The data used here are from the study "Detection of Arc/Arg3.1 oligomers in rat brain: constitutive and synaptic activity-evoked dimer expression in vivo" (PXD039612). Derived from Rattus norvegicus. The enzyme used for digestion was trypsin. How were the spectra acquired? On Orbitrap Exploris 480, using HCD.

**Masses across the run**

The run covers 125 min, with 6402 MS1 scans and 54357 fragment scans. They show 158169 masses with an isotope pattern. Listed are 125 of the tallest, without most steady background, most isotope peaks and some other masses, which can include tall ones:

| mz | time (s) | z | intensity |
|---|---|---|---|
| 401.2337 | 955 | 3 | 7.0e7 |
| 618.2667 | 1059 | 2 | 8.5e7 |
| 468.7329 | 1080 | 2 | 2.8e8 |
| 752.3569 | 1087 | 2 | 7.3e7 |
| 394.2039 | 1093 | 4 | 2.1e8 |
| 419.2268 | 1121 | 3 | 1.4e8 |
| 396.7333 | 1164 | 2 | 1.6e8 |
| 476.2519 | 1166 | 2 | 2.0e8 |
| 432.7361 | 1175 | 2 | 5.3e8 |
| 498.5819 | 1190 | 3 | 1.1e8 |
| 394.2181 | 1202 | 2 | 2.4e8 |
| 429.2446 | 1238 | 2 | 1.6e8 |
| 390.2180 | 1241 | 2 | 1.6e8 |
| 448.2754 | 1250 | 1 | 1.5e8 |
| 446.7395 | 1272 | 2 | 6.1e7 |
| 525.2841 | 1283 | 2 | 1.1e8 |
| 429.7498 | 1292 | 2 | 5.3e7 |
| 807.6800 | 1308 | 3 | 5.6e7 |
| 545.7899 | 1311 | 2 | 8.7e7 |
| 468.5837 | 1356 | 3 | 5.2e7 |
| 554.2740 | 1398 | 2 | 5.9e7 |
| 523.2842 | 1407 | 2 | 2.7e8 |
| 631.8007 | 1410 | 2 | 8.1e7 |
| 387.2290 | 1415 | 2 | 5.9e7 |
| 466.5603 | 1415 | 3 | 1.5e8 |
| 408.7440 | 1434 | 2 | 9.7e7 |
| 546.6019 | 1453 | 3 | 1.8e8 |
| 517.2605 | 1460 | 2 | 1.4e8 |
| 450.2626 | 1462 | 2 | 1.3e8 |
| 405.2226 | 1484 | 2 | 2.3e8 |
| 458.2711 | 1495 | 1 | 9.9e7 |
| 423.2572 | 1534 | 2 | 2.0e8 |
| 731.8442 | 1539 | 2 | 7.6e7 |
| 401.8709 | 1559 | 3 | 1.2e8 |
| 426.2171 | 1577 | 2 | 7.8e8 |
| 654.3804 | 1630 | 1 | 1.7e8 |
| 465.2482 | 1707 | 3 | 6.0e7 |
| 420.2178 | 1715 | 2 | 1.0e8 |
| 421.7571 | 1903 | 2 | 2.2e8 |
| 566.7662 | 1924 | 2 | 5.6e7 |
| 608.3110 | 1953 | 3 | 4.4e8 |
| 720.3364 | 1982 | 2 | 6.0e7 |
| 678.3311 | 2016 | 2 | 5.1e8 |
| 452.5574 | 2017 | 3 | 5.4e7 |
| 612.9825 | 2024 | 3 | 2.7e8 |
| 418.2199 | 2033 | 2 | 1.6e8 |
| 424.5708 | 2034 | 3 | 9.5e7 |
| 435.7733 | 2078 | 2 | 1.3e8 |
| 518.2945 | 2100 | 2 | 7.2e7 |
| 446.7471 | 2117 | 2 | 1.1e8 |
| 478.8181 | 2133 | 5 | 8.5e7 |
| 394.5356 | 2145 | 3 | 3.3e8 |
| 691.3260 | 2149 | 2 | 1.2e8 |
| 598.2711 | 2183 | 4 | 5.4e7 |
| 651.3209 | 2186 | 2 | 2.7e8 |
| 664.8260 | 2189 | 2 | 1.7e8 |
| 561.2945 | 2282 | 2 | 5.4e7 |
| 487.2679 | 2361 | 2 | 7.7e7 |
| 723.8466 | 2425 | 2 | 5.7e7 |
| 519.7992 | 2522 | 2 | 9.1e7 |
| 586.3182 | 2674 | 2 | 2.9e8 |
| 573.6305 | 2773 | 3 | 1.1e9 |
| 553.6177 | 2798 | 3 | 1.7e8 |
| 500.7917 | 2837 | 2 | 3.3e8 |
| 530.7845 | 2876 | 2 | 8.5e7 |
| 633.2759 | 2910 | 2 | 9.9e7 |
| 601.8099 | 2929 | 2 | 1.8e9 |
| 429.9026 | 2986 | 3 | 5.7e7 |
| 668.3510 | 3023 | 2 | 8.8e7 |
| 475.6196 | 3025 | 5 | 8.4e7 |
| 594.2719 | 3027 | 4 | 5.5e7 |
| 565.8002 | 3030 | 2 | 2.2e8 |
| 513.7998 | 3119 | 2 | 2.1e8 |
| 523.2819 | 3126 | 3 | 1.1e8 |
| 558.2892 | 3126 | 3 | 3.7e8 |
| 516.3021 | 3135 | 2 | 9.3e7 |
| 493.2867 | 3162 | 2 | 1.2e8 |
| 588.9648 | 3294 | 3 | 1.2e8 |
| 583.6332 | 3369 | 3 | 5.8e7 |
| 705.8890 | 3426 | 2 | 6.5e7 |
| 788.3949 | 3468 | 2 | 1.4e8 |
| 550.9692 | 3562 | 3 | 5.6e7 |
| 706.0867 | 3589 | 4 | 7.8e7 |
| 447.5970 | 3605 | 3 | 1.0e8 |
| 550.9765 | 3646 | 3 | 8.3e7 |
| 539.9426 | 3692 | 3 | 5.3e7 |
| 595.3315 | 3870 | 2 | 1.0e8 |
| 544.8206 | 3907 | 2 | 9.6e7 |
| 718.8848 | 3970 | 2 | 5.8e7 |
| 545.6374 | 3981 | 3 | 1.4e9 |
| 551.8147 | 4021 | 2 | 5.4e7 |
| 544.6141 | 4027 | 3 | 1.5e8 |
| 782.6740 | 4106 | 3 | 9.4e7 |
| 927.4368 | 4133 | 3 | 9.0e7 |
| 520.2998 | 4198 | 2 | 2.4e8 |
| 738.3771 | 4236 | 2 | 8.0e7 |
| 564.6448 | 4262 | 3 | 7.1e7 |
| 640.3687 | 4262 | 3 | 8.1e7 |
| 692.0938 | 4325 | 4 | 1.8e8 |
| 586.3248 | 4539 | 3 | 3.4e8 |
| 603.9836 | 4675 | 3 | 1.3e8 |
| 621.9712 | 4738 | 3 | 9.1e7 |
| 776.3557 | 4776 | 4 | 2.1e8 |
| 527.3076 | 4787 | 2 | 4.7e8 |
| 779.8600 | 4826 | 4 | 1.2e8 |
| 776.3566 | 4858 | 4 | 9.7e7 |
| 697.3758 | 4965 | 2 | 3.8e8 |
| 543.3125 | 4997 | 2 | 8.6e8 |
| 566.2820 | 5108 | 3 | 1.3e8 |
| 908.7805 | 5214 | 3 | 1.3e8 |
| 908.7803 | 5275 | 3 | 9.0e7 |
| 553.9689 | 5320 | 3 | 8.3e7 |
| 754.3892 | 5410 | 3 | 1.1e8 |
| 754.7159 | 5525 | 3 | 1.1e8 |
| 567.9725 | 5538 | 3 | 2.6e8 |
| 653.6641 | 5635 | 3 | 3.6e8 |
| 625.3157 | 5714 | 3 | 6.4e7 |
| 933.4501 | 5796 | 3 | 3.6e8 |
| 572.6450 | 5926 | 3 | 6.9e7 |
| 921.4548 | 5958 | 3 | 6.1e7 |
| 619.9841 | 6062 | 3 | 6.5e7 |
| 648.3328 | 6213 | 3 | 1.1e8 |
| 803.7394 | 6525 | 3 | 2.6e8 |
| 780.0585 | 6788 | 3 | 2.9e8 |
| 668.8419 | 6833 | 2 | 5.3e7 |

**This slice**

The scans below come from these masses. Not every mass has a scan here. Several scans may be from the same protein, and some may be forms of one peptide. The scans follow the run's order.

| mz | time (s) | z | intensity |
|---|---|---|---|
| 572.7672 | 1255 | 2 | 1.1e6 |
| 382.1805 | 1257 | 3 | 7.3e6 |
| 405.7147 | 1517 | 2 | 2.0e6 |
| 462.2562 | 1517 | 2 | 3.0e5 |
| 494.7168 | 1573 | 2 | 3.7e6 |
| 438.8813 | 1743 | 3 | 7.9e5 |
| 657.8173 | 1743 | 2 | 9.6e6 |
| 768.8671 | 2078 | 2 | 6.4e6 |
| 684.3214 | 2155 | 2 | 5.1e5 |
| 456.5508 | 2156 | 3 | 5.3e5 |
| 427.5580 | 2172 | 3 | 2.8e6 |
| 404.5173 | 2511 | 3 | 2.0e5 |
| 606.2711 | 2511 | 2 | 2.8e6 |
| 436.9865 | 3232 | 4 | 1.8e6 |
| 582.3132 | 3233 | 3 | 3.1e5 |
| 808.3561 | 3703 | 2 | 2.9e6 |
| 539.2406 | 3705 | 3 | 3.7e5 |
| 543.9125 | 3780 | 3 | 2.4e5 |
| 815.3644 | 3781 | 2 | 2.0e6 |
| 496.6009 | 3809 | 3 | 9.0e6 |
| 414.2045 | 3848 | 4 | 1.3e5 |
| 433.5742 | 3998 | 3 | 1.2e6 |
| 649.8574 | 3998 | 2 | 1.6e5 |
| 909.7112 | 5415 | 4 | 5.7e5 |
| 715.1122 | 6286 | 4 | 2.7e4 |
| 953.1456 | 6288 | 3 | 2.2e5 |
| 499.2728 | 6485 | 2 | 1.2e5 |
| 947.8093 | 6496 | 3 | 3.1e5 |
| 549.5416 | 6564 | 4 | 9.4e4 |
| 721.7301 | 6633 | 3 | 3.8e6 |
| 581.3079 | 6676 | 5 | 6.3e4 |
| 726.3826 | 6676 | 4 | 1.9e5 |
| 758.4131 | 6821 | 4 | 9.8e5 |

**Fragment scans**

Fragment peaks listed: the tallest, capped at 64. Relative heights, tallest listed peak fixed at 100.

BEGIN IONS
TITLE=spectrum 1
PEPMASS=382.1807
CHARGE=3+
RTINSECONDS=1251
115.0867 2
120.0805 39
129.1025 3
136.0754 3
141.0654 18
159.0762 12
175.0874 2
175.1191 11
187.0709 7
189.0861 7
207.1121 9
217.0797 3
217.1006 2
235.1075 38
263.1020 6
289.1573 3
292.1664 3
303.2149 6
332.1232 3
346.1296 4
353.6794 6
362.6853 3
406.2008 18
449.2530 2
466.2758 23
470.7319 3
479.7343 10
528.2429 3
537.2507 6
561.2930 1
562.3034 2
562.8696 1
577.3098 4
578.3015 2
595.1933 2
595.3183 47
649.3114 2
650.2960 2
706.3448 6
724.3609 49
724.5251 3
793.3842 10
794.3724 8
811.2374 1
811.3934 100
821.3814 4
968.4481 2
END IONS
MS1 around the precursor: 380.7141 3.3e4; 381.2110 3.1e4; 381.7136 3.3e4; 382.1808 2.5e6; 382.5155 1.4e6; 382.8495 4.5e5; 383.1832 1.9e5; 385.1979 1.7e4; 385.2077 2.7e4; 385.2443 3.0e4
Assignment: ADFSEEYKR
Probability correct: 0.99
Fragment assignments: y1 +R at 175.12 | y2 +K at 303.21 | y3 +Y at 466.28 | y4 +E at 595.32 | y5 +E at 724.36 | y5^2 at 362.69 | y6 +S at 811.39 | y6^2 at 406.20 | y7^2 +F at 479.73 | y8^2 +D at 537.25 | b2 +AD at 187.07 | y3-17 at 449.25 | y4-18 at 577.31 | y4-18^2 at 289.16 | y5-18 at 706.34 | y5-18^2 at 353.68 | y6-18 at 793.38 | y6-17 at 794.37 | y7-18^2 at 470.73 | y8-18^2 at 528.24 | a2 at 159.08 | SE-28 internal at 189.09 | FS-28 internal at 207.11 | SE internal at 217.08 | FS internal at 235.11 | DF internal at 263.10 | YK internal at 292.17 | imm(F) at 120.08 | imm(Y) at 136.08

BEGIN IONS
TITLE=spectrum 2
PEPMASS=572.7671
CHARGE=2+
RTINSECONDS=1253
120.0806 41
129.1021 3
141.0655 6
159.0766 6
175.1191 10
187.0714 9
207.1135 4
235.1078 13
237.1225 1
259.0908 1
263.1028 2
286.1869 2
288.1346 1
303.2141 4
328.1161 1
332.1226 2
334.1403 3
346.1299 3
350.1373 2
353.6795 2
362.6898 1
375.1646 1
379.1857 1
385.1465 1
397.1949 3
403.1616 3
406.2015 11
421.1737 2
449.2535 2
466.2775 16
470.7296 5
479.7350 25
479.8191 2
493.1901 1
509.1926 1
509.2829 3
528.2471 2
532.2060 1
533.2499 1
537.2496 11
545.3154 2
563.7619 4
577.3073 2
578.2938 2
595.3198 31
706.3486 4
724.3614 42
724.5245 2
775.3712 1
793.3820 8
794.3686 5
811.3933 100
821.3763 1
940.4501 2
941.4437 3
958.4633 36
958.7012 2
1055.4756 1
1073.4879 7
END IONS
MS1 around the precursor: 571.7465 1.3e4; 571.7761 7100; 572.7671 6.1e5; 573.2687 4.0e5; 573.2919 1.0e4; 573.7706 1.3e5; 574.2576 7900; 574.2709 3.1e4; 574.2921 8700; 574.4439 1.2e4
Same neutral mass as scan 1, at another charge and at about the same time. Shared peaks include scan 1's y2, y3, y4, y5, y6, y6^2, y7^2 and y8^2.
Assignment: ADFSEEYKR
Probability correct: 0.99
Fragment assignments: y1 +R at 175.12 | y2 +K at 303.21 | y3 +Y at 466.28 | y4 +E at 595.32 | y5 +E at 724.36 | y6 +S at 811.39 | y6^2 at 406.20 | y7 +F at 958.46 | y7^2 at 479.74 | y8 +D at 1073.49 | y8^2 at 537.25 | b2 +AD at 187.07 | b3 +F at 334.14 | b4 +S at 421.17 | y2-17 at 286.19 | y3-17 at 449.25 | y4-18 at 577.31 | y4-17 at 578.29 | y5-18 at 706.35 | y5-18^2 at 353.68 | y6-18 at 793.38 | y6-17 at 794.37 | y6-18^2 at 397.19 | y7-18 at 940.45 | y7-17 at 941.44 | y7-18^2 at 470.73 | y8-18 at 1055.48 | y8-18^2 at 528.25 | b4-18 at 403.16 | b5-18 at 532.21 | a2 at 159.08 | precursor-18^2 at 563.76 | FS-28 internal at 207.11 | FS internal at 235.11 | EE internal at 259.09 | DF internal at 263.10 | DFS-18 internal at 332.12 | DFS internal at 350.14 | FSEE internal at 493.19 | imm(F) at 120.08

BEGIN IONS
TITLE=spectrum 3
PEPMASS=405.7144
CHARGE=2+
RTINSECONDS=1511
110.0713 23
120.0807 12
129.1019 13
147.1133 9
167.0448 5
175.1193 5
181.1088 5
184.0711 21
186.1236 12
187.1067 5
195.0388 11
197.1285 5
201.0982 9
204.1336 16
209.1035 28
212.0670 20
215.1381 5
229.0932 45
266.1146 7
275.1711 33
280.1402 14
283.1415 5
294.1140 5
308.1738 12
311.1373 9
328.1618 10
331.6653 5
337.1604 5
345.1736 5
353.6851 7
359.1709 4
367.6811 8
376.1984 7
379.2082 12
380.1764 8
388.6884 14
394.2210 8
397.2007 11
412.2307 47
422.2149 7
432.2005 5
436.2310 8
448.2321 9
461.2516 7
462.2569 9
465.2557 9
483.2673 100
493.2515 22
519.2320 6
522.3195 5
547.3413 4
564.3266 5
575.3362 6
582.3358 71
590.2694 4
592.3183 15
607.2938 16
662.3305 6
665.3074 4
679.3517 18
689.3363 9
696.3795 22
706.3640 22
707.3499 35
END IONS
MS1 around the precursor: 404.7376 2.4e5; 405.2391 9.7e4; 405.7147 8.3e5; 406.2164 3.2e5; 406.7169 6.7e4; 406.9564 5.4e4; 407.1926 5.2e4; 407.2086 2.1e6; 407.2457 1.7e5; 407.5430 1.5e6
Assignment: NNVAHAGK
Probability correct: 0.99
Fragment assignments: y1 +K at 147.11 | y2 +G at 204.13 | y3 +A at 275.17 | y4 +H at 412.23 | y5 +A at 483.27 | y6 +V at 582.34 | y7 +N at 696.38 | b2 +NN at 229.09 | b3 +V at 328.16 | b6 +AHA at 607.29 | y1-18 at 129.10 | y2-18 at 186.12 | y2-17 at 187.11 | y4-18 at 394.22 | y7-17 at 679.35 | b2-17 at 212.07 | b3-17 at 311.14 | b5-17 at 519.23 | b6-17 at 590.27 | a2 at 201.10 | precursor-17^2 at 397.20 | AH-28 internal at 181.11 | AH internal at 209.10 | AHA internal at 280.14 | VAH internal at 308.17 | AHAG internal at 337.16 | VAHA internal at 379.21 | NVAH internal at 422.21 | imm(H) at 110.07

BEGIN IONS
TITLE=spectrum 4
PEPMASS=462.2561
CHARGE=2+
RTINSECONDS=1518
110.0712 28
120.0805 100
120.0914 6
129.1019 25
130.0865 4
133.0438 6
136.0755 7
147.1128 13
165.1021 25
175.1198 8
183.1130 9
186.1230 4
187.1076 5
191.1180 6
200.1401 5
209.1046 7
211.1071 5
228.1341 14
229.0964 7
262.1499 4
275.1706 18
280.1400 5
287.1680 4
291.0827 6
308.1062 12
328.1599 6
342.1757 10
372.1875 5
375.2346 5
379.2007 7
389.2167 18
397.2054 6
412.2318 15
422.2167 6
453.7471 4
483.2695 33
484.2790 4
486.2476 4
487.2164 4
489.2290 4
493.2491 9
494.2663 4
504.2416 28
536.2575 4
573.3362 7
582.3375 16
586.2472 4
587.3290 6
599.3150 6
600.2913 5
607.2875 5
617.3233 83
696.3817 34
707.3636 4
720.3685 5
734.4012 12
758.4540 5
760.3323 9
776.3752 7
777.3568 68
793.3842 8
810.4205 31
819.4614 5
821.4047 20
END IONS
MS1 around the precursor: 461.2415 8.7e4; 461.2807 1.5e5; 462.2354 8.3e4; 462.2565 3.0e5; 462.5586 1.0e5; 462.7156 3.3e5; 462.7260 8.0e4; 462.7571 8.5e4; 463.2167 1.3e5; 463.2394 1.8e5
Against scan 3, this peptide measures about 113.08 Da heavier. The two peak together, so the shorter may have broken off the longer in the ion source. The peaks in common include that scan's y1, y3, y4, y5, y6 and y7. Shifted by that mass: that scan's b2 to 342.18 (b3 here), b6 to 720.37 (b7 here).
Assignment: LNNVAHAGK
Probability correct: 0.99
Fragment assignments: y1 +K at 147.11 | y3 +AG at 275.17 | y4 +H at 412.23 | y5 +A at 483.27 | y6 +V at 582.34 | y7 +N at 696.38 | y8 +N at 810.42 | b2 +LN at 228.13 | b3 +N at 342.18 | b7 at 720.37 | y1-18 at 129.10 | y1-17 at 130.09 | y2-18 at 186.12 | y2-17 at 187.11 | y8-17 at 793.38 | y8-17^2 at 397.21 | b2-17 at 211.11 | b5-18 at 494.27 | a2 at 200.14 | precursor-17^2 at 453.75 | AHA internal at 280.14 | NNV internal at 328.16 | NVAH internal at 422.22 | imm(H) at 110.07

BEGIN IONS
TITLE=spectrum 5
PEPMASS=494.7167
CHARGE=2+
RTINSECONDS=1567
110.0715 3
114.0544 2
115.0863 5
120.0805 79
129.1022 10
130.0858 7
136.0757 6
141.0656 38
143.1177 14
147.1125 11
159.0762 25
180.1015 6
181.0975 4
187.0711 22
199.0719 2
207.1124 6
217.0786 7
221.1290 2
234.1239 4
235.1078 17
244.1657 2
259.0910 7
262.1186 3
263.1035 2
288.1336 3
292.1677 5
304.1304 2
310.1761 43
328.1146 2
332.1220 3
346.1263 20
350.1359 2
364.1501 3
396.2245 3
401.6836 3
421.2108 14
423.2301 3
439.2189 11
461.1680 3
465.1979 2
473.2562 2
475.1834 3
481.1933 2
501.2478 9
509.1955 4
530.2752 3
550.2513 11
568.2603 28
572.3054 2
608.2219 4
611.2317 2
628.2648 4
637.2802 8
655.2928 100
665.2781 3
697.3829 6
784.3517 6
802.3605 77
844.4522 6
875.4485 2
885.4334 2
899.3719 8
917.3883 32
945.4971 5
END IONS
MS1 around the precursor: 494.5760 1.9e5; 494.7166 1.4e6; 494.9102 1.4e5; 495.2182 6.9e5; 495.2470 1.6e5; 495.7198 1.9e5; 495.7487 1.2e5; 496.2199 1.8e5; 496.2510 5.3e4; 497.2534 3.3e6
Compared with scan 2, the neutral mass is about 156.10 Da lighter. Recurring here: scan 2's b2. Moved by the same mass: that scan's y2 to 147.11 (y1 here), y3 to 310.18 (y2 here), y4 to 439.22 (y3 here), y5 to 568.26 (y4 here), y6 to 655.29 (y5 here).
Assignment: ADFSEEYK
Probability correct: 0.99
Fragment assignments: y1 +K at 147.11 | y2 +Y at 310.18 | y3 +E at 439.22 | y4 +E at 568.26 | y5 +S at 655.29 | y6 +F at 802.36 | y6^2 at 401.68 | y7 +D at 917.39 | b2 +AD at 187.07 | y1-18 at 129.10 | y1-17 at 130.09 | y2-18 at 292.17 | y3-18 at 421.21 | y4-18 at 550.25 | y5-18 at 637.28 | y6-18 at 784.35 | y7-18 at 899.37 | a2 at 159.08 | FS-28 internal at 207.11 | FS internal at 235.11 | EE internal at 259.09 | DF internal at 263.10 | SEE-18 internal at 328.11 | DFS-18 internal at 332.12 | SEE internal at 346.13 | DFS internal at 350.14 | FSE internal at 364.15 | imm(F) at 120.08 | imm(Y) at 136.08

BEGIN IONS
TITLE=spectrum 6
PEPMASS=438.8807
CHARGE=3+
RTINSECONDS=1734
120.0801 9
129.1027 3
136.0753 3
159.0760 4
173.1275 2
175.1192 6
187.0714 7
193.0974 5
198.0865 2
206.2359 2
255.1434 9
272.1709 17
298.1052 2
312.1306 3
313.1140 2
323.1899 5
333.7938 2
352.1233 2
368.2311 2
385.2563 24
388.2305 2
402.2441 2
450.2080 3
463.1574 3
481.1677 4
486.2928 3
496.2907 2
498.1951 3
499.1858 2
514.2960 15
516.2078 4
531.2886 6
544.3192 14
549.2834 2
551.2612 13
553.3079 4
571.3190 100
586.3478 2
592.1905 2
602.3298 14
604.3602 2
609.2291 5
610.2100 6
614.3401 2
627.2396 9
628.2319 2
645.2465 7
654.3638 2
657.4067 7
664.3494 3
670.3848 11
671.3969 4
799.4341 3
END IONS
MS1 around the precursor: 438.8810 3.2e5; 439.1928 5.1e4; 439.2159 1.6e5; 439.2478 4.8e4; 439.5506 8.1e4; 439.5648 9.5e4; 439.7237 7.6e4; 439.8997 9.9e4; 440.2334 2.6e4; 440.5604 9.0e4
Assignment: GGSQGEEVGELPR
Probability correct: 0.99
Fragment assignments: y1 +R at 175.12 | y2 +P at 272.17 | y3 +L at 385.26 | y4 +E at 514.30 | y5 +G at 571.32 | y6 +V at 670.38 | y7 +E at 799.43 | b6 at 516.21 | b7 +E at 645.25 | y2-17 at 255.14 | y3-17 at 368.23 | y4-18 at 496.29 | y5-18 at 553.31 | b4-18 at 312.13 | b4-17 at 313.11 | b6-18 at 498.20 | b6-17 at 499.19 | b7-18 at 627.24 | b7-17 at 628.23 | GE-28 internal at 159.08 | GE internal at 187.07

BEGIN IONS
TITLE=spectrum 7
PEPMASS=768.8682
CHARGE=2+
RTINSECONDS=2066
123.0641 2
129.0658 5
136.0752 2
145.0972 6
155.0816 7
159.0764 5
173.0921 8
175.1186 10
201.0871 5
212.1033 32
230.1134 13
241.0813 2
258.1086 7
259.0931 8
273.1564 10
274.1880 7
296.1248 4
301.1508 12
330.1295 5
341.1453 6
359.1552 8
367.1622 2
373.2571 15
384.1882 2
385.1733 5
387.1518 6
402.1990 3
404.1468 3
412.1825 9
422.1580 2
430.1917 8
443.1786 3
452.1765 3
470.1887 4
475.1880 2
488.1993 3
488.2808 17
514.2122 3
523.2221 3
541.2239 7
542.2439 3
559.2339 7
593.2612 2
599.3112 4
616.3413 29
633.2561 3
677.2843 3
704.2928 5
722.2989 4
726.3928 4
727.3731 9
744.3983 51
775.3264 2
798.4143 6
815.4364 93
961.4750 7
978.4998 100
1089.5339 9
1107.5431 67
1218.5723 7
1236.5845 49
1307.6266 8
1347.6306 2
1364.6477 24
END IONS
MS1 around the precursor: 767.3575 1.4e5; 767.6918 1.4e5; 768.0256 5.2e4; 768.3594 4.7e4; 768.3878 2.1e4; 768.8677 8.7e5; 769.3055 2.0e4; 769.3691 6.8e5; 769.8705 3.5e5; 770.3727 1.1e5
Assignment: ATGAEEYAQQDVVR
Probability correct: 0.99
Fragment assignments: y1 +R at 175.12 | y2 +V at 274.19 | y3 +V at 373.26 | y4 +D at 488.28 | y5 +Q at 616.34 | y6 +Q at 744.40 | y7 +A at 815.44 | y8 +Y at 978.50 | y9 +E at 1107.54 | y10 +E at 1236.58 | y11 +A at 1307.63 | y12 +G at 1364.65 | b2 +AT at 173.09 | b3 +G at 230.11 | b4 +A at 301.15 | b5 +E at 430.19 | b6 +E at 559.23 | b7 +Y at 722.30 | y5-17 at 599.31 | y6-18 at 726.39 | y6-17 at 727.37 | y7-17 at 798.41 | y8-17 at 961.48 | y9-18 at 1089.53 | y10-18 at 1218.57 | b2-18 at 155.08 | b3-18 at 212.10 | b5-18 at 412.18 | b6-18 at 541.22 | b7-18 at 704.29 | b8-18 at 775.33 | a2 at 145.10 | a4 at 273.16 | a5 at 402.20 | GA internal at 129.07 | TG internal at 159.08 | AE internal at 201.09 | EE-18 internal at 241.08 | GAE internal at 258.11 | EE internal at 259.09 | AEE internal at 330.13 | TGAE internal at 359.16 | GAEE internal at 387.15 | EEY-18 internal at 404.15 | EEY internal at 422.16 | imm(Y) at 136.08

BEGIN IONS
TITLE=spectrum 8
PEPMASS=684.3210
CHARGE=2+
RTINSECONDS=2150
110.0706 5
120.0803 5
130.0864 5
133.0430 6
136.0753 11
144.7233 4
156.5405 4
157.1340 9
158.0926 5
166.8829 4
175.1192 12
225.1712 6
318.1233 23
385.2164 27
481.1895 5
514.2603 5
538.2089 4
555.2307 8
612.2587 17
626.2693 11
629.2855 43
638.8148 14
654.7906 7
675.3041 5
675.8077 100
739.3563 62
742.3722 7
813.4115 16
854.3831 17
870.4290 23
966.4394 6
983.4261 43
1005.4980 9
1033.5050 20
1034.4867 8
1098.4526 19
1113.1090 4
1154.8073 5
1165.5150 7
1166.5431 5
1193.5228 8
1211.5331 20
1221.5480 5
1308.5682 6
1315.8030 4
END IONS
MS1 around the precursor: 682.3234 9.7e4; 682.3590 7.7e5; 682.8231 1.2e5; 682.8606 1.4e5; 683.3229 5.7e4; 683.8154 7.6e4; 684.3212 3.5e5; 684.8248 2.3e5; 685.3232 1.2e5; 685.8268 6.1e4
Assignment: RLDEDLAGYC(+57.02)R
Probability correct: 0.99
Fragment assignments: y1 +R at 175.12 | y4 +GYC(+57.02) at 555.23 | y5 +A at 626.27 | y6 +L at 739.36 | y7 +D at 854.38 | y8 +E at 983.43 | y9 +D at 1098.45 | y10 +L at 1211.53 | b3 +RLD at 385.22 | b4 +E at 514.26 | b5 +D at 629.29 | b6 +L at 742.37 | b7 +A at 813.41 | b8 +G at 870.43 | b9 +Y at 1033.51 | b10 +C(+57.02) at 1193.52 | y1-17 at 158.09 | y2-17 at 318.12 | y3-17 at 481.19 | y4-17 at 538.21 | b5-17 at 612.26 | a9 at 1005.50 | precursor-18^2 at 675.30 | precursor-17^2 at 675.81 | imm(C(cam)) at 133.04 | imm(Y) at 136.08

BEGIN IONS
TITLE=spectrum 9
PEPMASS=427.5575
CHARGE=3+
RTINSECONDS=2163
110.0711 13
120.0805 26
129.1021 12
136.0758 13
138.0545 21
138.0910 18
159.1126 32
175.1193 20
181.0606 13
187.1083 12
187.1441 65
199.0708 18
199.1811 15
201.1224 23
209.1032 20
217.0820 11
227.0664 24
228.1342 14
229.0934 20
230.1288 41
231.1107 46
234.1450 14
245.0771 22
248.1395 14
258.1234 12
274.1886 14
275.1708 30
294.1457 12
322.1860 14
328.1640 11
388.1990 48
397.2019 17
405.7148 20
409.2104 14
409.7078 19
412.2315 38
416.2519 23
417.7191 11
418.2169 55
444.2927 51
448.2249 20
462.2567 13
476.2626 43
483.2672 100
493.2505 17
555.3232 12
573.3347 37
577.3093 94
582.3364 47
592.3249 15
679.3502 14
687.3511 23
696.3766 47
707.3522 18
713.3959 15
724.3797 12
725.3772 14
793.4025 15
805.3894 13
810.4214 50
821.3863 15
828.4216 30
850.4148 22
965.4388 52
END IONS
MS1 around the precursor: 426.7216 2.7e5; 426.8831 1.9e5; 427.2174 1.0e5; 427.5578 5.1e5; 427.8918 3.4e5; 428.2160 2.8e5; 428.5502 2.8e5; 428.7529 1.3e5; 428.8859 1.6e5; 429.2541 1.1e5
Compared with scan 4, this peptide measures about 357.15 Da heavier. Recurring here: scan 4's y3, y4, y5, y6, y7 and y8.
Assignment: EDLLNNVAHAGK
Probability correct: 0.99
Fragment assignments: y3 +AGK at 275.17 | y3^2 at 138.09 | y4 +H at 412.23 | y5 +A at 483.27 | y6 +V at 582.34 | y7 +N at 696.38 | y8 +N at 810.42 | y8^2 at 405.71 | y9^2 +L at 462.26 | b2 +ED at 245.08 | y1-18 at 129.10 | y2-17 at 187.11 | y7-17 at 679.35 | y8-17 at 793.40 | y8-17^2 at 397.20 | b2-18 at 227.07 | a2 at 217.08 | NNV internal at 328.16 | imm(H) at 110.07

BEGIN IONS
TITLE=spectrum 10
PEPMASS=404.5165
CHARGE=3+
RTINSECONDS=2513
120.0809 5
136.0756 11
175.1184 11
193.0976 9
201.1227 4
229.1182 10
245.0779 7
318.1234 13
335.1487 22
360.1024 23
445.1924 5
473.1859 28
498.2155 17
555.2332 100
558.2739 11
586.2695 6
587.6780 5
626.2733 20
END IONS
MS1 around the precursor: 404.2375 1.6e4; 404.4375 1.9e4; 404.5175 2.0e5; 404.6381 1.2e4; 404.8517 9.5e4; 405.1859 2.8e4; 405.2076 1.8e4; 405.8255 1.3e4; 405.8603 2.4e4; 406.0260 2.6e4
Compared with scan 8, the neutral mass is about 156.10 Da lighter. The peaks in common include that scan's y1, y4 and y5. Moved by the same mass: that scan's b3 to 229.12 (b2 here), b5 to 473.19 (b4 here), b6 to 586.27 (b5 here).
Assignment: LDEDLAGYC(+57.02)R
Probability correct: 0.99
Fragment assignments: y1 +R at 175.12 | y2 +C(+57.02) at 335.15 | y3 +Y at 498.22 | y4 +G at 555.23 | y5 +A at 626.27 | b2 +LD at 229.12 | b4 +ED at 473.19 | b5 +L at 586.27 | y2-17 at 318.12 | a2 at 201.12 | a4 at 445.19 | a5 at 558.27 | DE internal at 245.08 | DED internal at 360.10 | imm(Y) at 136.08

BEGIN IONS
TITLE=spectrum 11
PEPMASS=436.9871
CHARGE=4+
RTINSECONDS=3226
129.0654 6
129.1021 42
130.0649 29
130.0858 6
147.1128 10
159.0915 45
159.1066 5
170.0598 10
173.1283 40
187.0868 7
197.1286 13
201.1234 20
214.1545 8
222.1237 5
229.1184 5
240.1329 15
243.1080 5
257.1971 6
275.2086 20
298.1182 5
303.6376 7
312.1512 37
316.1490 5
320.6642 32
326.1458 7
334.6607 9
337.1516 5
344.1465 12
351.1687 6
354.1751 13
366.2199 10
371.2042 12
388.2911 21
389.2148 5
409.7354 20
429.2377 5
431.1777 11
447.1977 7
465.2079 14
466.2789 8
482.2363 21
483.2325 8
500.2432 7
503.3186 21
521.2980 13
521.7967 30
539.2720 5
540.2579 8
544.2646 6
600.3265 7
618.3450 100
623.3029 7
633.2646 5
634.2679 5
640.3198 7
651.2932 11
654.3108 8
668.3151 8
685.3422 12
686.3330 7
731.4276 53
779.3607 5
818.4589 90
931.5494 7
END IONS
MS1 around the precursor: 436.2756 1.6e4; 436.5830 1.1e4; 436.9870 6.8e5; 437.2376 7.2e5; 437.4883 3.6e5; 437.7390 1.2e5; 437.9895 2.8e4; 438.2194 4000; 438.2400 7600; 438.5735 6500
Assignment: EKNQWQLSLDDLKK
Probability correct: 0.99
Fragment assignments: y1 +K at 147.11 | y2 +K at 275.21 | y3 +L at 388.29 | y4 +D at 503.32 | y5 +D at 618.35 | y6 +L at 731.43 | y6^2 at 366.22 | y7 +S at 818.46 | y7^2 at 409.74 | y8 +L at 931.55 | y8^2 at 466.28 | b4 at 500.24 | b5 +W at 686.33 | y1-18 at 129.10 | y1-17 at 130.09 | y2-18 at 257.20 | y5-18 at 600.33 | y9-18^2 at 521.30 | y9-17^2 at 521.80 | b2-18 at 240.13 | b3-18 at 354.18 | b4-18 at 482.24 | b5-18 at 668.32 | b5-18^2 at 334.66 | LS-28 internal at 173.13 | LS internal at 201.12 | LD internal at 229.12 | NQ internal at 243.11 | SLD internal at 316.15 | LDD internal at 344.15 | KNQ internal at 371.20 | LSLD internal at 429.24 | SLDD internal at 431.18 | imm(W) at 159.09

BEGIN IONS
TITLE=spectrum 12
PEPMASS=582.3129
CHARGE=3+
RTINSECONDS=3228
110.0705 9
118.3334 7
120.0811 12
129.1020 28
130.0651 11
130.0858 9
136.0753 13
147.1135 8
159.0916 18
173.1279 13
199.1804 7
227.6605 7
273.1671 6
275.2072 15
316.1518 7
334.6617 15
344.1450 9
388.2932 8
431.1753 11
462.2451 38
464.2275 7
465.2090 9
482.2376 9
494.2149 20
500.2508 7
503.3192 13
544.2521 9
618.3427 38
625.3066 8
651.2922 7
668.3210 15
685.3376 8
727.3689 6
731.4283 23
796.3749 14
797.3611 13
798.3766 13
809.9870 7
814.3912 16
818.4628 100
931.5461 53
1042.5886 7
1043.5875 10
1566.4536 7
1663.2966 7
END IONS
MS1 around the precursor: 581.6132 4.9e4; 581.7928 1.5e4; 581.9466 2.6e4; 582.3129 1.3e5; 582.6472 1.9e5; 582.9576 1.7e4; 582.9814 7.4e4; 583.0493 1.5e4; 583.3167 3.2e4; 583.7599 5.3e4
The same neutral mass as scan 11, in a different charge state and at about the same time. The peaks in common include that scan's y1, y2, y3, y4, y5, y6, y7 and y8.
Assignment: EKNQWQLSLDDLKK
Probability correct: 0.99
Fragment assignments: y1 +K at 147.11 | y2 +K at 275.21 | y3 +L at 388.29 | y4 +D at 503.32 | y5 +D at 618.34 | y6 +L at 731.43 | y7 +S at 818.46 | y8 +L at 931.55 | b4 at 500.25 | b6 +WQ at 814.39 | y1-18 at 129.10 | y1-17 at 130.09 | y9-17 at 1042.59 | b4-18 at 482.24 | b5-18 at 668.32 | b5-18^2 at 334.66 | b6-18 at 796.37 | b6-17 at 797.36 | SLD internal at 316.15 | LDD internal at 344.15 | SLDD internal at 431.18 | imm(W) at 159.09

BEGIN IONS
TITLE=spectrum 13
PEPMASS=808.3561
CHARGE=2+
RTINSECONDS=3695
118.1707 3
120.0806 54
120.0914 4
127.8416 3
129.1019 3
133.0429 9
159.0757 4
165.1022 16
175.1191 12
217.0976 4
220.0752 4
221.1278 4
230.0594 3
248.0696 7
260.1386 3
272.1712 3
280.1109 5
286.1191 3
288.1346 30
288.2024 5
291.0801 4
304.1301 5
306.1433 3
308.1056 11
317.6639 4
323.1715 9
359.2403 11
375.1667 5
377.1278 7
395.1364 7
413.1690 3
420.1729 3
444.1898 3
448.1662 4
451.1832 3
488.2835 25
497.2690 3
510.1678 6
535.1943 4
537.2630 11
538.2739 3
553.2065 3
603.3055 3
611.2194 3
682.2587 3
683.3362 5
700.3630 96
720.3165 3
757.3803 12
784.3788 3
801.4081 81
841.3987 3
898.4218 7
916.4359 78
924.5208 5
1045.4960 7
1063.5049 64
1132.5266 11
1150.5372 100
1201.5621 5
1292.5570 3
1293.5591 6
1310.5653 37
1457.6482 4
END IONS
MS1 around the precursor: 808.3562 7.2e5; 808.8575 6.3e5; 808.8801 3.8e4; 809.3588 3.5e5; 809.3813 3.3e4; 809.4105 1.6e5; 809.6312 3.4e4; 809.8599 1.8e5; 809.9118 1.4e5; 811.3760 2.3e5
Assignment: GTFC(+57.02)SFDTPDEAIR
Probability correct: 0.99
Fragment assignments: y1 +R at 175.12 | y2 +I at 288.20 | y3 +A at 359.24 | y4 +E at 488.28 | y5 +D at 603.31 | y6 +P at 700.36 | y7 +T at 801.41 | y8 +D at 916.44 | y9 +F at 1063.50 | y10 +S at 1150.54 | y11 +C(+57.02) at 1310.57 | y12 +F at 1457.65 | b2 +GT at 159.08 | b3 +F at 306.14 | b5 +C(+57.02)S at 553.21 | y6-17 at 683.34 | y7-17 at 784.38 | y8-18 at 898.42 | y9-18 at 1045.50 | y10-18 at 1132.53 | y11-18 at 1292.56 | y12-18^2 at 720.32 | b3-18 at 288.13 | b4-18 at 448.17 | b5-18 at 535.19 | b6-18 at 682.26 | C(+57.02)S-28 internal at 220.08 | C(+57.02)S-18 internal at 230.06 | C(+57.02)S internal at 248.07 | FC(+57.02)-28 internal at 280.11 | FC(+57.02) internal at 308.11 | FC(+57.02)S-18 internal at 377.13 | FC(+57.02)S internal at 395.14 | PDEA internal at 413.17 | SFDT internal at 451.18 | C(+57.02)SFD internal at 510.17 | imm(F) at 120.08 | imm(C(cam)) at 133.04

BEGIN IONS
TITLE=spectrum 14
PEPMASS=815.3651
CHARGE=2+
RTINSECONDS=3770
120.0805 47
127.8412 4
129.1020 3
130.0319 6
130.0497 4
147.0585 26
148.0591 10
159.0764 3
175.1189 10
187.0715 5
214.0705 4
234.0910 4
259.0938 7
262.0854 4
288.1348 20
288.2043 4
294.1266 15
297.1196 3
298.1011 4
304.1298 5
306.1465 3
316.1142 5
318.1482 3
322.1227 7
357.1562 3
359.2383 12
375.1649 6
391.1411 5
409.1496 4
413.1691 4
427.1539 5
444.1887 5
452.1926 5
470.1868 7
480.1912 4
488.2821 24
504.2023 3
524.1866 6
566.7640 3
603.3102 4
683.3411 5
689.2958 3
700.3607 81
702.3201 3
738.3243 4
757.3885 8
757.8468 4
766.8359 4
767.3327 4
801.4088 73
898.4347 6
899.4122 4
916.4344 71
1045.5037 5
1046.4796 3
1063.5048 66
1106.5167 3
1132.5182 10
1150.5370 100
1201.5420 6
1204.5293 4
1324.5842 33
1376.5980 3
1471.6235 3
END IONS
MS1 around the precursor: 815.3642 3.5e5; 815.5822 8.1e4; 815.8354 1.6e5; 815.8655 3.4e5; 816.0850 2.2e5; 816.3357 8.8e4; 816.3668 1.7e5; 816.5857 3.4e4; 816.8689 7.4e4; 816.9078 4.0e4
Against scan 13, this peptide measures about 14.02 Da heavier. Recurring here: scan 13's y3, y4, y5, y6, y7, y8, y9 and y10. Shifted by that mass: scan 13's y11 to 1324.58.
Assignment: GTFC(+71.04)SFDTPDEAIR
Probability correct: 0.90
Fragment assignments: y1 +R at 175.12 | y2 +I at 288.20 | y3 +A at 359.24 | y4 +E at 488.28 | y5 +D at 603.31 | y6 +P at 700.36 | y7 +T at 801.41 | y8 +D at 916.43 | y9 +F at 1063.50 | y10 +S at 1150.54 | y11 +C(+71.04) at 1324.58 | b2 +GT at 159.08 | b3 +F at 306.15 | b4 +C(+71.04) at 480.19 | y6-17 at 683.34 | y8-18 at 898.43 | y8-17 at 899.41 | y9-18 at 1045.50 | y9-17 at 1046.48 | y10-18 at 1132.52 | y10-18^2 at 566.76 | b3-18 at 288.13 | a4 at 452.19 | C(+71.04)S-28 internal at 234.09 | C(+71.04)S internal at 262.09 | FC(+71.04)-28 internal at 294.13 | DEA-18 internal at 298.10 | DEA internal at 316.11 | FC(+71.04) internal at 322.12 | PDEA internal at 413.17 | imm(F) at 120.08

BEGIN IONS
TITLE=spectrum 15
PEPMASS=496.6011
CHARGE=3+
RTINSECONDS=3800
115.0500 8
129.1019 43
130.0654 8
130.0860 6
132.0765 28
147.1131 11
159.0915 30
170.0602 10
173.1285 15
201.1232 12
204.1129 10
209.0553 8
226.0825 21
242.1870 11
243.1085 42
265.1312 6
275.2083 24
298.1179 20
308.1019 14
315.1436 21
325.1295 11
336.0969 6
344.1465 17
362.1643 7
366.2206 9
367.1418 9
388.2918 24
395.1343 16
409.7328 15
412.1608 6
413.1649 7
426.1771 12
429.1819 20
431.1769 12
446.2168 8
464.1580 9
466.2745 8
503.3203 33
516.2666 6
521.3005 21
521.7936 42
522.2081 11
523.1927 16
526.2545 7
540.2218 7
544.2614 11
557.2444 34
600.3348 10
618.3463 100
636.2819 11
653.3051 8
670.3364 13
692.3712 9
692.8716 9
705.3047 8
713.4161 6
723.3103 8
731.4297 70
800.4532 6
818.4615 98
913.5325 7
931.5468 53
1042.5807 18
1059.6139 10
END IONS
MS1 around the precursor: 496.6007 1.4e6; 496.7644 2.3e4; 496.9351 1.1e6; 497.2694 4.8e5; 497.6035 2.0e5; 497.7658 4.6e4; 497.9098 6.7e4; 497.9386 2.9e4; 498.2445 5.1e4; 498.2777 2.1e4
Relative to scan 12, the neutral mass is about 257.14 Da lighter. The peaks in common include scan 12's y1, y2, y3, y4, y5, y6, y7 and y8. Shifted by that mass: scan 12's b4 to 243.11 (b2 here), b6 to 557.24 (b4 here).
Assignment: NQWQLSLDDLKK
Probability correct: 0.99
Fragment assignments: y1 +K at 147.11 | y2 +K at 275.21 | y3 +L at 388.29 | y4 +D at 503.32 | y5 +D at 618.35 | y6 +L at 731.43 | y6^2 at 366.22 | y7 +S at 818.46 | y7^2 at 409.73 | y8 +L at 931.55 | y8^2 at 466.27 | y9 +Q at 1059.61 | b2 +NQ at 243.11 | b3 +W at 429.18 | b4 +Q at 557.24 | b5 +L at 670.34 | y1-18 at 129.10 | y1-17 at 130.09 | y5-18 at 600.33 | y6-18 at 713.42 | y7-18 at 800.45 | y8-18 at 913.53 | y9-17 at 1042.58 | y9-18^2 at 521.30 | y9-17^2 at 521.79 | b2-17 at 226.08 | b3-17 at 412.16 | b4-17 at 540.22 | b5-17 at 653.31 | LS-28 internal at 173.13 | LS internal at 201.12 | LK internal at 242.19 | QW internal at 315.14 | LDD internal at 344.15 | SLDD internal at 431.18 | imm(W) at 159.09

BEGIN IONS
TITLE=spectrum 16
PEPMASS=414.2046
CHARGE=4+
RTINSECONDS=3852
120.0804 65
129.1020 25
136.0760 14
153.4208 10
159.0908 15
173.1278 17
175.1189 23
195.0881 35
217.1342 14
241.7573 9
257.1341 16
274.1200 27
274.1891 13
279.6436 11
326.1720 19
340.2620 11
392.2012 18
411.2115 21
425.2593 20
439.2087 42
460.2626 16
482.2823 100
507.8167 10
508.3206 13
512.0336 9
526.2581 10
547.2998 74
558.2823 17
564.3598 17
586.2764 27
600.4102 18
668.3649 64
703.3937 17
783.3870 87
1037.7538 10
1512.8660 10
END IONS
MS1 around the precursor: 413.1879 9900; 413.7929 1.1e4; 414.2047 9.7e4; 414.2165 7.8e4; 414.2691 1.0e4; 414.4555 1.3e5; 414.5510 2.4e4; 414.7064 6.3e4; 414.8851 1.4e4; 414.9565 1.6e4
Assignment: GHPFFEGVDWGHIR
Probability correct: 0.99
Fragment assignments: y1 +R at 175.12 | y3 +HI at 425.26 | y4 +G at 482.28 | y5 +W at 668.36 | y6 +D at 783.39 | y6^2 at 392.20 | b2 +GH at 195.09 | b4 +PF at 439.21 | b5 +F at 586.28 | y5-17^2 at 326.17 | y9-17^2 at 526.26 | a4 at 411.21 | a5 at 558.28 | imm(F) at 120.08 | imm(W) at 159.09

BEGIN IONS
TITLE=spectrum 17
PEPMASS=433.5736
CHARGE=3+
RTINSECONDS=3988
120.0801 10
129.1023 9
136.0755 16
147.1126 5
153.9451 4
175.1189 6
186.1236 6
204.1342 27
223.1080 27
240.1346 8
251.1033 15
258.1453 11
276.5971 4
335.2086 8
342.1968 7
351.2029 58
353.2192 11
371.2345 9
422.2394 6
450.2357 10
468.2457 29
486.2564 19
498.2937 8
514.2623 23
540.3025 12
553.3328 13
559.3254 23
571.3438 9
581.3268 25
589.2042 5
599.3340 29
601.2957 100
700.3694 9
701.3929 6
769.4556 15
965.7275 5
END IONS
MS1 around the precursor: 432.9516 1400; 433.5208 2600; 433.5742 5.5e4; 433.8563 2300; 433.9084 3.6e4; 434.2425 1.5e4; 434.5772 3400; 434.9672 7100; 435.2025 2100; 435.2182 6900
Assignment: EKLDLVSYFGK
Probability correct: 0.90
Fragment assignments: y1 +K at 147.11 | y2 +G at 204.13 | y3 +F at 351.20 | y4 +Y at 514.26 | y5 +S at 601.30 | y6 +V at 700.37 | b2 +EK at 258.15 | b3 +L at 371.23 | b4 +D at 486.26 | b5 +L at 599.33 | y1-18 at 129.10 | y2-18 at 186.12 | b2-18 at 240.13 | b3-18 at 353.22 | b4-18 at 468.25 | b5-18 at 581.33 | a5 at 571.34 | SY-28 internal at 223.11 | SY internal at 251.10 | imm(F) at 120.08 | imm(Y) at 136.08

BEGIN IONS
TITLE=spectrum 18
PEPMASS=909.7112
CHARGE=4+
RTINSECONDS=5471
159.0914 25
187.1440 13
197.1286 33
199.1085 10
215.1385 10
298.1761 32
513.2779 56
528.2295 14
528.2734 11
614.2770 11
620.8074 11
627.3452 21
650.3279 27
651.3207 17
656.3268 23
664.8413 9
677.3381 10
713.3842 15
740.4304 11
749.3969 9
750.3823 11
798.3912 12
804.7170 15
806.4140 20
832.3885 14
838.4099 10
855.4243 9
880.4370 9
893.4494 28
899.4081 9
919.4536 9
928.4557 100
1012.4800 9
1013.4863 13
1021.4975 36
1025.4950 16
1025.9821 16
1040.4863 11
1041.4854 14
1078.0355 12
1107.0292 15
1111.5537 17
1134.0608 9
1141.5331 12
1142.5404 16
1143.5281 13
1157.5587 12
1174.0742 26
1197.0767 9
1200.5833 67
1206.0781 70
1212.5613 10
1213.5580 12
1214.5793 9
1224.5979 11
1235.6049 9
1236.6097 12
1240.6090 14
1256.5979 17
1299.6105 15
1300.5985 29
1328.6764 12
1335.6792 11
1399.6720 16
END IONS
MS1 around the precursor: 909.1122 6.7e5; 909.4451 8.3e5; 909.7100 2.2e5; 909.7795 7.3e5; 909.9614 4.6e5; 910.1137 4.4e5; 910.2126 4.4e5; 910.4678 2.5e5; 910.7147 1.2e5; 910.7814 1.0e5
Assignment: TAGAQVVLNEQELQLWPSDLDKPSSSESLPPGSR
Probability correct: 0.90
Fragment assignments: y5 at 513.28 | y7 +SL at 713.38 | y12 at 1200.58 | y13 +K at 1328.68 | y13^2 at 664.84 | y18^2 at 928.46 | y19^2 +W at 1021.50 | y20^2 +L at 1078.04 | b6 at 528.27 | b7 +V at 627.35 | b8 +L at 740.43 | b12 at 1240.61 | y13-17^2 at 656.33 | y18-18^2 at 919.45 | y19-18^2 at 1012.48 | b13-18 at 1335.68 | SLP internal at 298.18 | PSDLD internal at 528.23 | imm(W) at 159.09
Probable co-eluting peptide: LTTPTYGDLNHLVSATM(+15.99)SGVTTC(+57.02)LR (3+), giving b2 at 215.14 | y5 at 650.33 | y6 at 749.40 | y7 at 806.41 | y8 at 893.45 | y9 at 1040.49 | y10 at 1141.53 | y11 at 1212.56

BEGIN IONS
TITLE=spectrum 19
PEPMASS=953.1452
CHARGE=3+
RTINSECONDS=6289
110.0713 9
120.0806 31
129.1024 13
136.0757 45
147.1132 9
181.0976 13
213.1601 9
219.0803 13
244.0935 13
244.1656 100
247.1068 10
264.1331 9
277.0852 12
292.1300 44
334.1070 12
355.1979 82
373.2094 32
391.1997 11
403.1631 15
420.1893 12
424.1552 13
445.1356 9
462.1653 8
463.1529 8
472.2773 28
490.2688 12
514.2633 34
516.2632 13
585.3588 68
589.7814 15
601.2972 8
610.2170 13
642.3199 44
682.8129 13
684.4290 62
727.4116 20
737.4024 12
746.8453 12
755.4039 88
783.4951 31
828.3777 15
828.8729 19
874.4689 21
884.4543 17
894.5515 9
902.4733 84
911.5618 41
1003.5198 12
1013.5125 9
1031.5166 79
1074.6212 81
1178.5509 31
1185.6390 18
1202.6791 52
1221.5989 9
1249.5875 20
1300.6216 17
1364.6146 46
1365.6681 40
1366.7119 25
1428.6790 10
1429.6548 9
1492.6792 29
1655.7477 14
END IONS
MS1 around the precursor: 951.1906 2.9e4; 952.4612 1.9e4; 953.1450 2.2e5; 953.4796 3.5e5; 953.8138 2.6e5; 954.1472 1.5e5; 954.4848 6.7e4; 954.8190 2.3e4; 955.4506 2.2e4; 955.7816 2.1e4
Assignment: ERLDQLFEM(+15.99)ADQYQYQVVLVEPK
Probability correct: 0.99
Fragment assignments: y1 +K at 147.11 | y2 +P at 244.17 | y3 +E at 373.21 | y4 +V at 472.28 | y5 +L at 585.36 | y6 +V at 684.43 | y7 +V at 783.50 | y8 +Q at 911.56 | y9 +Y at 1074.62 | y10 +Q at 1202.68 | b4 at 514.26 | b5 +Q at 642.32 | b6 +L at 755.40 | b7 +F at 902.47 | b8 +E at 1031.52 | b8^2 at 516.26 | b9 +M(+15.99) at 1178.55 | b9^2 at 589.78 | b10 +A at 1249.59 | b11 +D at 1364.61 | b11^2 at 682.81 | b12 +Q at 1492.68 | b12^2 at 746.85 | b13 +Y at 1655.75 | b13^2 at 828.38 | y1-18 at 129.10 | y3-18 at 355.20 | y10-17 at 1185.64 | b6-18 at 737.40 | b7-18 at 884.45 | b8-18 at 1013.51 | b11-64 at 1300.62 | b12-64 at 1428.68 | a6 at 727.41 | a8 at 1003.52 | a10 at 1221.60 | VL internal at 213.16 | M(+15.99)A internal at 219.08 | DQ internal at 244.09 | QY-28 internal at 264.13 | EM(+15.99) internal at 277.09 | QY internal at 292.13 | M(+15.99)AD internal at 334.11 | YQV internal at 391.20 | QYQ internal at 420.19 | FEM(+15.99) internal at 424.16 | M(+15.99)ADQ internal at 462.17 | EM(+15.99)AD internal at 463.15 | YQVV internal at 490.27 | imm(F) at 120.08 | imm(Y) at 136.08 | b13^2 iso1 at 828.87

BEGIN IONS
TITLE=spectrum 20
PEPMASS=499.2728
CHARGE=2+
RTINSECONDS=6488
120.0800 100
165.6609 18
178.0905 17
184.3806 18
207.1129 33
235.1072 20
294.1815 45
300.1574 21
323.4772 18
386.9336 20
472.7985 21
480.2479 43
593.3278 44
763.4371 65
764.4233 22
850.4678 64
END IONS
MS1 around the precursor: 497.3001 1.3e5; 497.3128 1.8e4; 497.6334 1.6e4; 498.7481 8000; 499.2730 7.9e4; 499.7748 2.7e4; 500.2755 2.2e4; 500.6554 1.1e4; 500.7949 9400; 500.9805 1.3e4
Assignment: FSGILADFK
Probability correct: 0.99
Fragment assignments: y2 +FK at 294.18 | y4 +AD at 480.25 | y5 +L at 593.33 | y7 +GI at 763.44 | y8 +S at 850.47 | b2 +FS at 235.11 | a2 at 207.11 | LAD internal at 300.16 | imm(F) at 120.08

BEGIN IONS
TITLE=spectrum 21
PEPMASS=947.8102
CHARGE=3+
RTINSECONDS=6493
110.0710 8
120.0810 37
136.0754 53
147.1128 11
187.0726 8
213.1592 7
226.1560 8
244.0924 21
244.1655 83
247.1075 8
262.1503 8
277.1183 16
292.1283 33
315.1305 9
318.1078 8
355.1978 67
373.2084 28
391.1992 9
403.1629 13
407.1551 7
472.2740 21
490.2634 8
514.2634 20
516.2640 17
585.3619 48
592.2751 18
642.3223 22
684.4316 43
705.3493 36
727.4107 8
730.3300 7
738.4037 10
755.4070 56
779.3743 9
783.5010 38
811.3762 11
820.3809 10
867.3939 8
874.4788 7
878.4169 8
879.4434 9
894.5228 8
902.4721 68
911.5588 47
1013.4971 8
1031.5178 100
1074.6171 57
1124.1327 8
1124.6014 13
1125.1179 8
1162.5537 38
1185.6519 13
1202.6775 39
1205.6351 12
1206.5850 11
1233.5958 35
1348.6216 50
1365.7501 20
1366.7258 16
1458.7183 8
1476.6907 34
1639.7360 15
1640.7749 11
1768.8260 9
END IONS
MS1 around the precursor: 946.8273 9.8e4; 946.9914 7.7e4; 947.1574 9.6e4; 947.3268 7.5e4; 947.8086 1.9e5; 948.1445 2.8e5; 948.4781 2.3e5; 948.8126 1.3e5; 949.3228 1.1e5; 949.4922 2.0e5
Compared with scan 19, the neutral mass is about 16.01 Da lighter. The peaks in common include that scan's y3, y4, y5, y6, y7, y8, y9 and y10. Shifted by that mass: that scan's b9 to 1162.55, b10 to 1233.60, b11 to 1348.62, b12 to 1476.69, b13 to 1639.74.
Assignment: ERLDQLFEMADQYQYQVVLVEPK
Probability correct: 0.99
Fragment assignments: y1 +K at 147.11 | y2 +P at 244.17 | y3 +E at 373.21 | y4 +V at 472.27 | y5 +L at 585.36 | y6 +V at 684.43 | y7 +V at 783.50 | y8 +Q at 911.56 | y9 +Y at 1074.62 | y10 +Q at 1202.68 | y11 +Y at 1365.75 | b4 at 514.26 | b5 +Q at 642.32 | b6 +L at 755.41 | b7 +F at 902.47 | b8 +E at 1031.52 | b8^2 at 516.26 | b9 +M at 1162.55 | b10 +A at 1233.60 | b11 +D at 1348.62 | b12 +Q at 1476.69 | b13 +Y at 1639.74 | b13^2 at 820.38 | y2-18 at 226.16 | y3-18 at 355.20 | y8-17 at 894.52 | y10-17 at 1185.65 | y12-18^2 at 738.40 | b8-18 at 1013.50 | b12-17^2 at 730.33 | b13-18^2 at 811.38 | a6 at 727.41 | a7 at 874.48 | AD internal at 187.07 | VL internal at 213.16 | DQ internal at 244.09 | FE internal at 277.12 | QY internal at 292.13 | ADQ internal at 315.13 | YQV internal at 391.20 | DQY internal at 407.16 | YQVV internal at 490.26 | imm(F) at 120.08 | imm(Y) at 136.08

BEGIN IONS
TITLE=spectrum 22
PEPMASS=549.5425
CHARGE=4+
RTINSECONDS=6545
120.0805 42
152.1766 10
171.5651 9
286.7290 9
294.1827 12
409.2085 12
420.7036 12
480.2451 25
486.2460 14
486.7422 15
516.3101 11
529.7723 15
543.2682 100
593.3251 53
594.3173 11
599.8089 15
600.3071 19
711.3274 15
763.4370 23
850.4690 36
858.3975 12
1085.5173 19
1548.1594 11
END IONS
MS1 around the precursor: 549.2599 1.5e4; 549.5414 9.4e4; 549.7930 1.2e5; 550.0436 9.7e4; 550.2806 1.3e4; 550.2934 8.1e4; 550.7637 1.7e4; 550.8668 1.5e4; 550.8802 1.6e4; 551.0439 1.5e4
Against scan 20, this peptide measures about 1197.61 Da heavier. The peaks in common include that scan's y2, y4, y5, y7 and y8.
Assignment: DHHAHLFLNIFSGILADFK
Probability correct: 0.99
Fragment assignments: y2 +FK at 294.18 | y3 +D at 409.21 | y4 +A at 480.25 | y5 +L at 593.33 | y7 +GI at 763.44 | y8 +S at 850.47 | b6 at 711.33 | b7 +F at 858.40 | b8^2 +L at 486.25 | b9 +N at 1085.52 | b9^2 at 543.27 | b10^2 +I at 599.81 | b7-18^2 at 420.70 | imm(F) at 120.08 | b10^2 iso1 at 600.31

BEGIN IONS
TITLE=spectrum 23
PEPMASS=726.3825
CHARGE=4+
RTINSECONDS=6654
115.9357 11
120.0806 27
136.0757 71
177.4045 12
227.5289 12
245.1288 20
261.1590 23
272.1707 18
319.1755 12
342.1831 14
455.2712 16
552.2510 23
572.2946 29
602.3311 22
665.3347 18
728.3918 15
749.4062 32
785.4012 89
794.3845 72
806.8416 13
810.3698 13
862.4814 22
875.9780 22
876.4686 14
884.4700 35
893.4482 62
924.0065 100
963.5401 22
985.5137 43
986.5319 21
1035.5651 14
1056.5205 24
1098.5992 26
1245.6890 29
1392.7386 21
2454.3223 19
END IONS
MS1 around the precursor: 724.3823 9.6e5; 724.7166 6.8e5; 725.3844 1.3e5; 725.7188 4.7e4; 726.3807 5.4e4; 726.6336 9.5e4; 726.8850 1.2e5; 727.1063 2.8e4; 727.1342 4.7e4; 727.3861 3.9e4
Assignment: AHQNTLEVYPPFLFFLTVGGVYHPR
Probability correct: 0.99
Fragment assignments: y2 +PR at 272.17 | y4 +YH at 572.29 | y6 +GV at 728.39 | y7 +G at 785.40 | y8 +V at 884.47 | y9 +T at 985.51 | y10 +L at 1098.60 | y11 +F at 1245.69 | y12 +F at 1392.74 | y16^2 at 924.01 | b5 at 552.25 | b6 +L at 665.33 | b7 +E at 794.38 | b8 +V at 893.45 | b9 +Y at 1056.52 | PF internal at 245.13 | FL internal at 261.16 | PPF internal at 342.18 | PPFLF internal at 602.33 | imm(F) at 120.08 | imm(Y) at 136.08

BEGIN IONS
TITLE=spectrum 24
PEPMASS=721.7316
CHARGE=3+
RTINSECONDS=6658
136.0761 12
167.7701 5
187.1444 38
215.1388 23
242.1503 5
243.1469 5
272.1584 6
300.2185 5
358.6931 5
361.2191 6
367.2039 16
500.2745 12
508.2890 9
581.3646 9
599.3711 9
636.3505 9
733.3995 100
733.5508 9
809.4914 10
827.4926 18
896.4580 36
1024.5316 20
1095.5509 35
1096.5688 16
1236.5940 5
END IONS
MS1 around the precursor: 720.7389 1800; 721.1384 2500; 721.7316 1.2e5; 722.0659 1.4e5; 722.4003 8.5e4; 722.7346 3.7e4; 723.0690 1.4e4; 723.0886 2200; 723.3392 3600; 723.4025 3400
Assignment: TLLTGLLDLQAQYPQFVSR
Probability correct: 0.99
Fragment assignments: y3 +VSR at 361.22 | y4 +F at 508.29 | y5 +Q at 636.35 | y6 +P at 733.40 | y6^2 at 367.20 | y7 +Y at 896.46 | y8 +Q at 1024.53 | y9 +A at 1095.55 | b2 +TL at 215.14 | b6 at 599.37 | b8 +LD at 827.49 | y6-17^2 at 358.69 | b6-18 at 581.36 | b8-18 at 809.49 | a2 at 187.14 | LQ internal at 242.15 | LTG internal at 272.16 | imm(Y) at 136.08

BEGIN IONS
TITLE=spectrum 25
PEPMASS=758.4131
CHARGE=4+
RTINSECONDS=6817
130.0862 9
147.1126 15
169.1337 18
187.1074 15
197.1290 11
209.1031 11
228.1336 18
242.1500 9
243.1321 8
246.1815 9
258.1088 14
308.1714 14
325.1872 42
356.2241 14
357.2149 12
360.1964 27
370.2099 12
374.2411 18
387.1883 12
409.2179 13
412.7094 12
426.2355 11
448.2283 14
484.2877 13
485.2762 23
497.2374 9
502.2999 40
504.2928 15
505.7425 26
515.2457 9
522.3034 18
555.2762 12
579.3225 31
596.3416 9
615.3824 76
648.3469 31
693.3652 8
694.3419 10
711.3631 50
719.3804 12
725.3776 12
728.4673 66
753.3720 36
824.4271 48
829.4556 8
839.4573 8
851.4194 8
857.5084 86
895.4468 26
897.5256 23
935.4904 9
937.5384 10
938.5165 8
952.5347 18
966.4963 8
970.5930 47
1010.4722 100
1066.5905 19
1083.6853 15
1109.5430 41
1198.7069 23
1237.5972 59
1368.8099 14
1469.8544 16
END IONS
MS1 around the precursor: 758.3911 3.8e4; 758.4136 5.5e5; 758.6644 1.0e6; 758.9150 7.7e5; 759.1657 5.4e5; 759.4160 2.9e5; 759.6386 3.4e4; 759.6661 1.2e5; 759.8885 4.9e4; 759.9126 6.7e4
Assignment: AHVTLGC(+71.04)AADVQPVQTGLDLLEILQQVK
Probability correct: 0.90
Fragment assignments: y1 +K at 147.11 | y2 +V at 246.18 | y3 +Q at 374.24 | y4 +Q at 502.30 | y5 +L at 615.38 | y6 +I at 728.47 | y7 +E at 857.51 | y8 +L at 970.59 | y9 +L at 1083.69 | y10 +D at 1198.71 | y12 +GL at 1368.81 | y13 +T at 1469.85 | y16^2 +PVQ at 897.53 | b2 +AH at 209.10 | b3 +V at 308.17 | b4 +T at 409.22 | b5 +L at 522.30 | b6 +G at 579.32 | b7 +C(+71.04) at 753.37 | b8^2 +A at 412.71 | b9 +A at 895.45 | b9^2 at 448.23 | b10 +D at 1010.47 | b10^2 at 505.74 | b11 +V at 1109.54 | b11^2 at 555.28 | b12 +Q at 1237.60 | y1-17 at 130.09 | y3-17 at 357.21 | y4-18 at 484.29 | y4-17 at 485.28 | y6-17^2 at 356.22 | y17-18^2 at 952.53 | b5-18 at 504.29 | b17-18^2 at 851.42 | a7 at 725.38 | PV-28 internal at 169.13 | PV internal at 197.13 | VQ internal at 228.13 | LQ internal at 242.15 | LE internal at 243.13 | AAD internal at 258.11 | VQP internal at 325.19 | LQQ internal at 370.21 | TGLD internal at 387.19 | PVQT internal at 426.24 | PVQTGL internal at 596.34

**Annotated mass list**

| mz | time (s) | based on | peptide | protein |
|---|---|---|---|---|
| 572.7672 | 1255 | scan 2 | ADFSEEYKR | Cnp |
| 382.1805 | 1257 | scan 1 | ADFSEEYKR | Cnp |
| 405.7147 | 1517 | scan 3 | NNVAHAGK | Abat |
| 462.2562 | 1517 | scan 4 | LNNVAHAGK | Abat |
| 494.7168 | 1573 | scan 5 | ADFSEEYK | Cnp |
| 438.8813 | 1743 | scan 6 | GGSQGEEVGELPR | Cnp |
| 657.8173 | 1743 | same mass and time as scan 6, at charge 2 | GGSQGEEVGELPR | Cnp |
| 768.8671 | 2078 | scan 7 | ATGAEEYAQQDVVR | Cnp |
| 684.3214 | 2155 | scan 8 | RLDEDLAGYC(+57.02)R | Cnp |
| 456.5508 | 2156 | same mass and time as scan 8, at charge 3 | RLDEDLAGYC(+57.02)R | Cnp |
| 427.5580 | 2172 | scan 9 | EDLLNNVAHAGK | Abat |
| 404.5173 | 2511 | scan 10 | LDEDLAGYC(+57.02)R | Cnp |
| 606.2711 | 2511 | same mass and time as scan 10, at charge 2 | LDEDLAGYC(+57.02)R | Cnp |
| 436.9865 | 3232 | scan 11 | EKNQWQLSLDDLKK | Cnp |
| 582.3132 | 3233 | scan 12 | EKNQWQLSLDDLKK | Cnp |
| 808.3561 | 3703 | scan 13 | GTFC(+57.02)SFDTPDEAIR | Abat |
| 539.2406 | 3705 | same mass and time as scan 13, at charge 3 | GTFC(+57.02)SFDTPDEAIR | Abat |
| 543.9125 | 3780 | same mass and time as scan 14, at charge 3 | GTFC(+71.04)SFDTPDEAIR | Abat |
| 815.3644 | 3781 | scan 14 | GTFC(+71.04)SFDTPDEAIR | Abat |
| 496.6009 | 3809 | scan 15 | NQWQLSLDDLKK | Cnp |
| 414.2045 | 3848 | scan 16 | GHPFFEGVDWGHIR | Stk38l |
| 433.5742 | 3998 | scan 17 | EKLDLVSYFGK | Cnp |
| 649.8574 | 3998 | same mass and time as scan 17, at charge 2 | EKLDLVSYFGK | Cnp |
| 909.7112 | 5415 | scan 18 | TAGAQVVLNEQELQLWPSDLDKPSSSESLPPGSR | Cnp |
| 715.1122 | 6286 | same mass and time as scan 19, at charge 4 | ERLDQLFEM(+15.99)ADQYQYQVVLVEPK | Cnp |
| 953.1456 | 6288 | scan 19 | ERLDQLFEM(+15.99)ADQYQYQVVLVEPK | Cnp |
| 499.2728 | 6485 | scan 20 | FSGILADFK | Abat |
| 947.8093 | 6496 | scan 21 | ERLDQLFEMADQYQYQVVLVEPK | Cnp |
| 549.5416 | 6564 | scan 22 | DHHAHLFLNIFSGILADFK | Abat |
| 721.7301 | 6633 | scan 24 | TLLTGLLDLQAQYPQFVSR | Abat |
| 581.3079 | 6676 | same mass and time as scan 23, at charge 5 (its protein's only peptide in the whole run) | AHQNTLEVYPPFLFFLTVGGVYHPR | Mgst3 (rests on one peptide) |
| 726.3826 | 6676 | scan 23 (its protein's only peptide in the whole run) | AHQNTLEVYPPFLFFLTVGGVYHPR | Mgst3 (rests on one peptide) |
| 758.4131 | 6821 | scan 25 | AHVTLGC(+71.04)AADVQPVQTGLDLLEILQQVK | Cnp |

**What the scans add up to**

- Scans 1, 2, 5, 6, 7, 8, 10, 11, 12, 15, 17, 18, 19, 21 and 25: 12 peptides of 2',3'-cyclic-nucleotide 3'-phosphodiesterase (Cnp, P13233). These scans cover residues 94-112, 128-150, 162-175, 233-243, 261-274 and 294-368 of its 420 residues.
- Scans 3, 4, 9, 13, 14, 20, 22 and 24: 7 peptides of 4-aminobutyrate aminotransferase, mitochondrial (Abat, P50554). These scans cover residues 402-432, 437-450 and 482-500 of its 500 residues.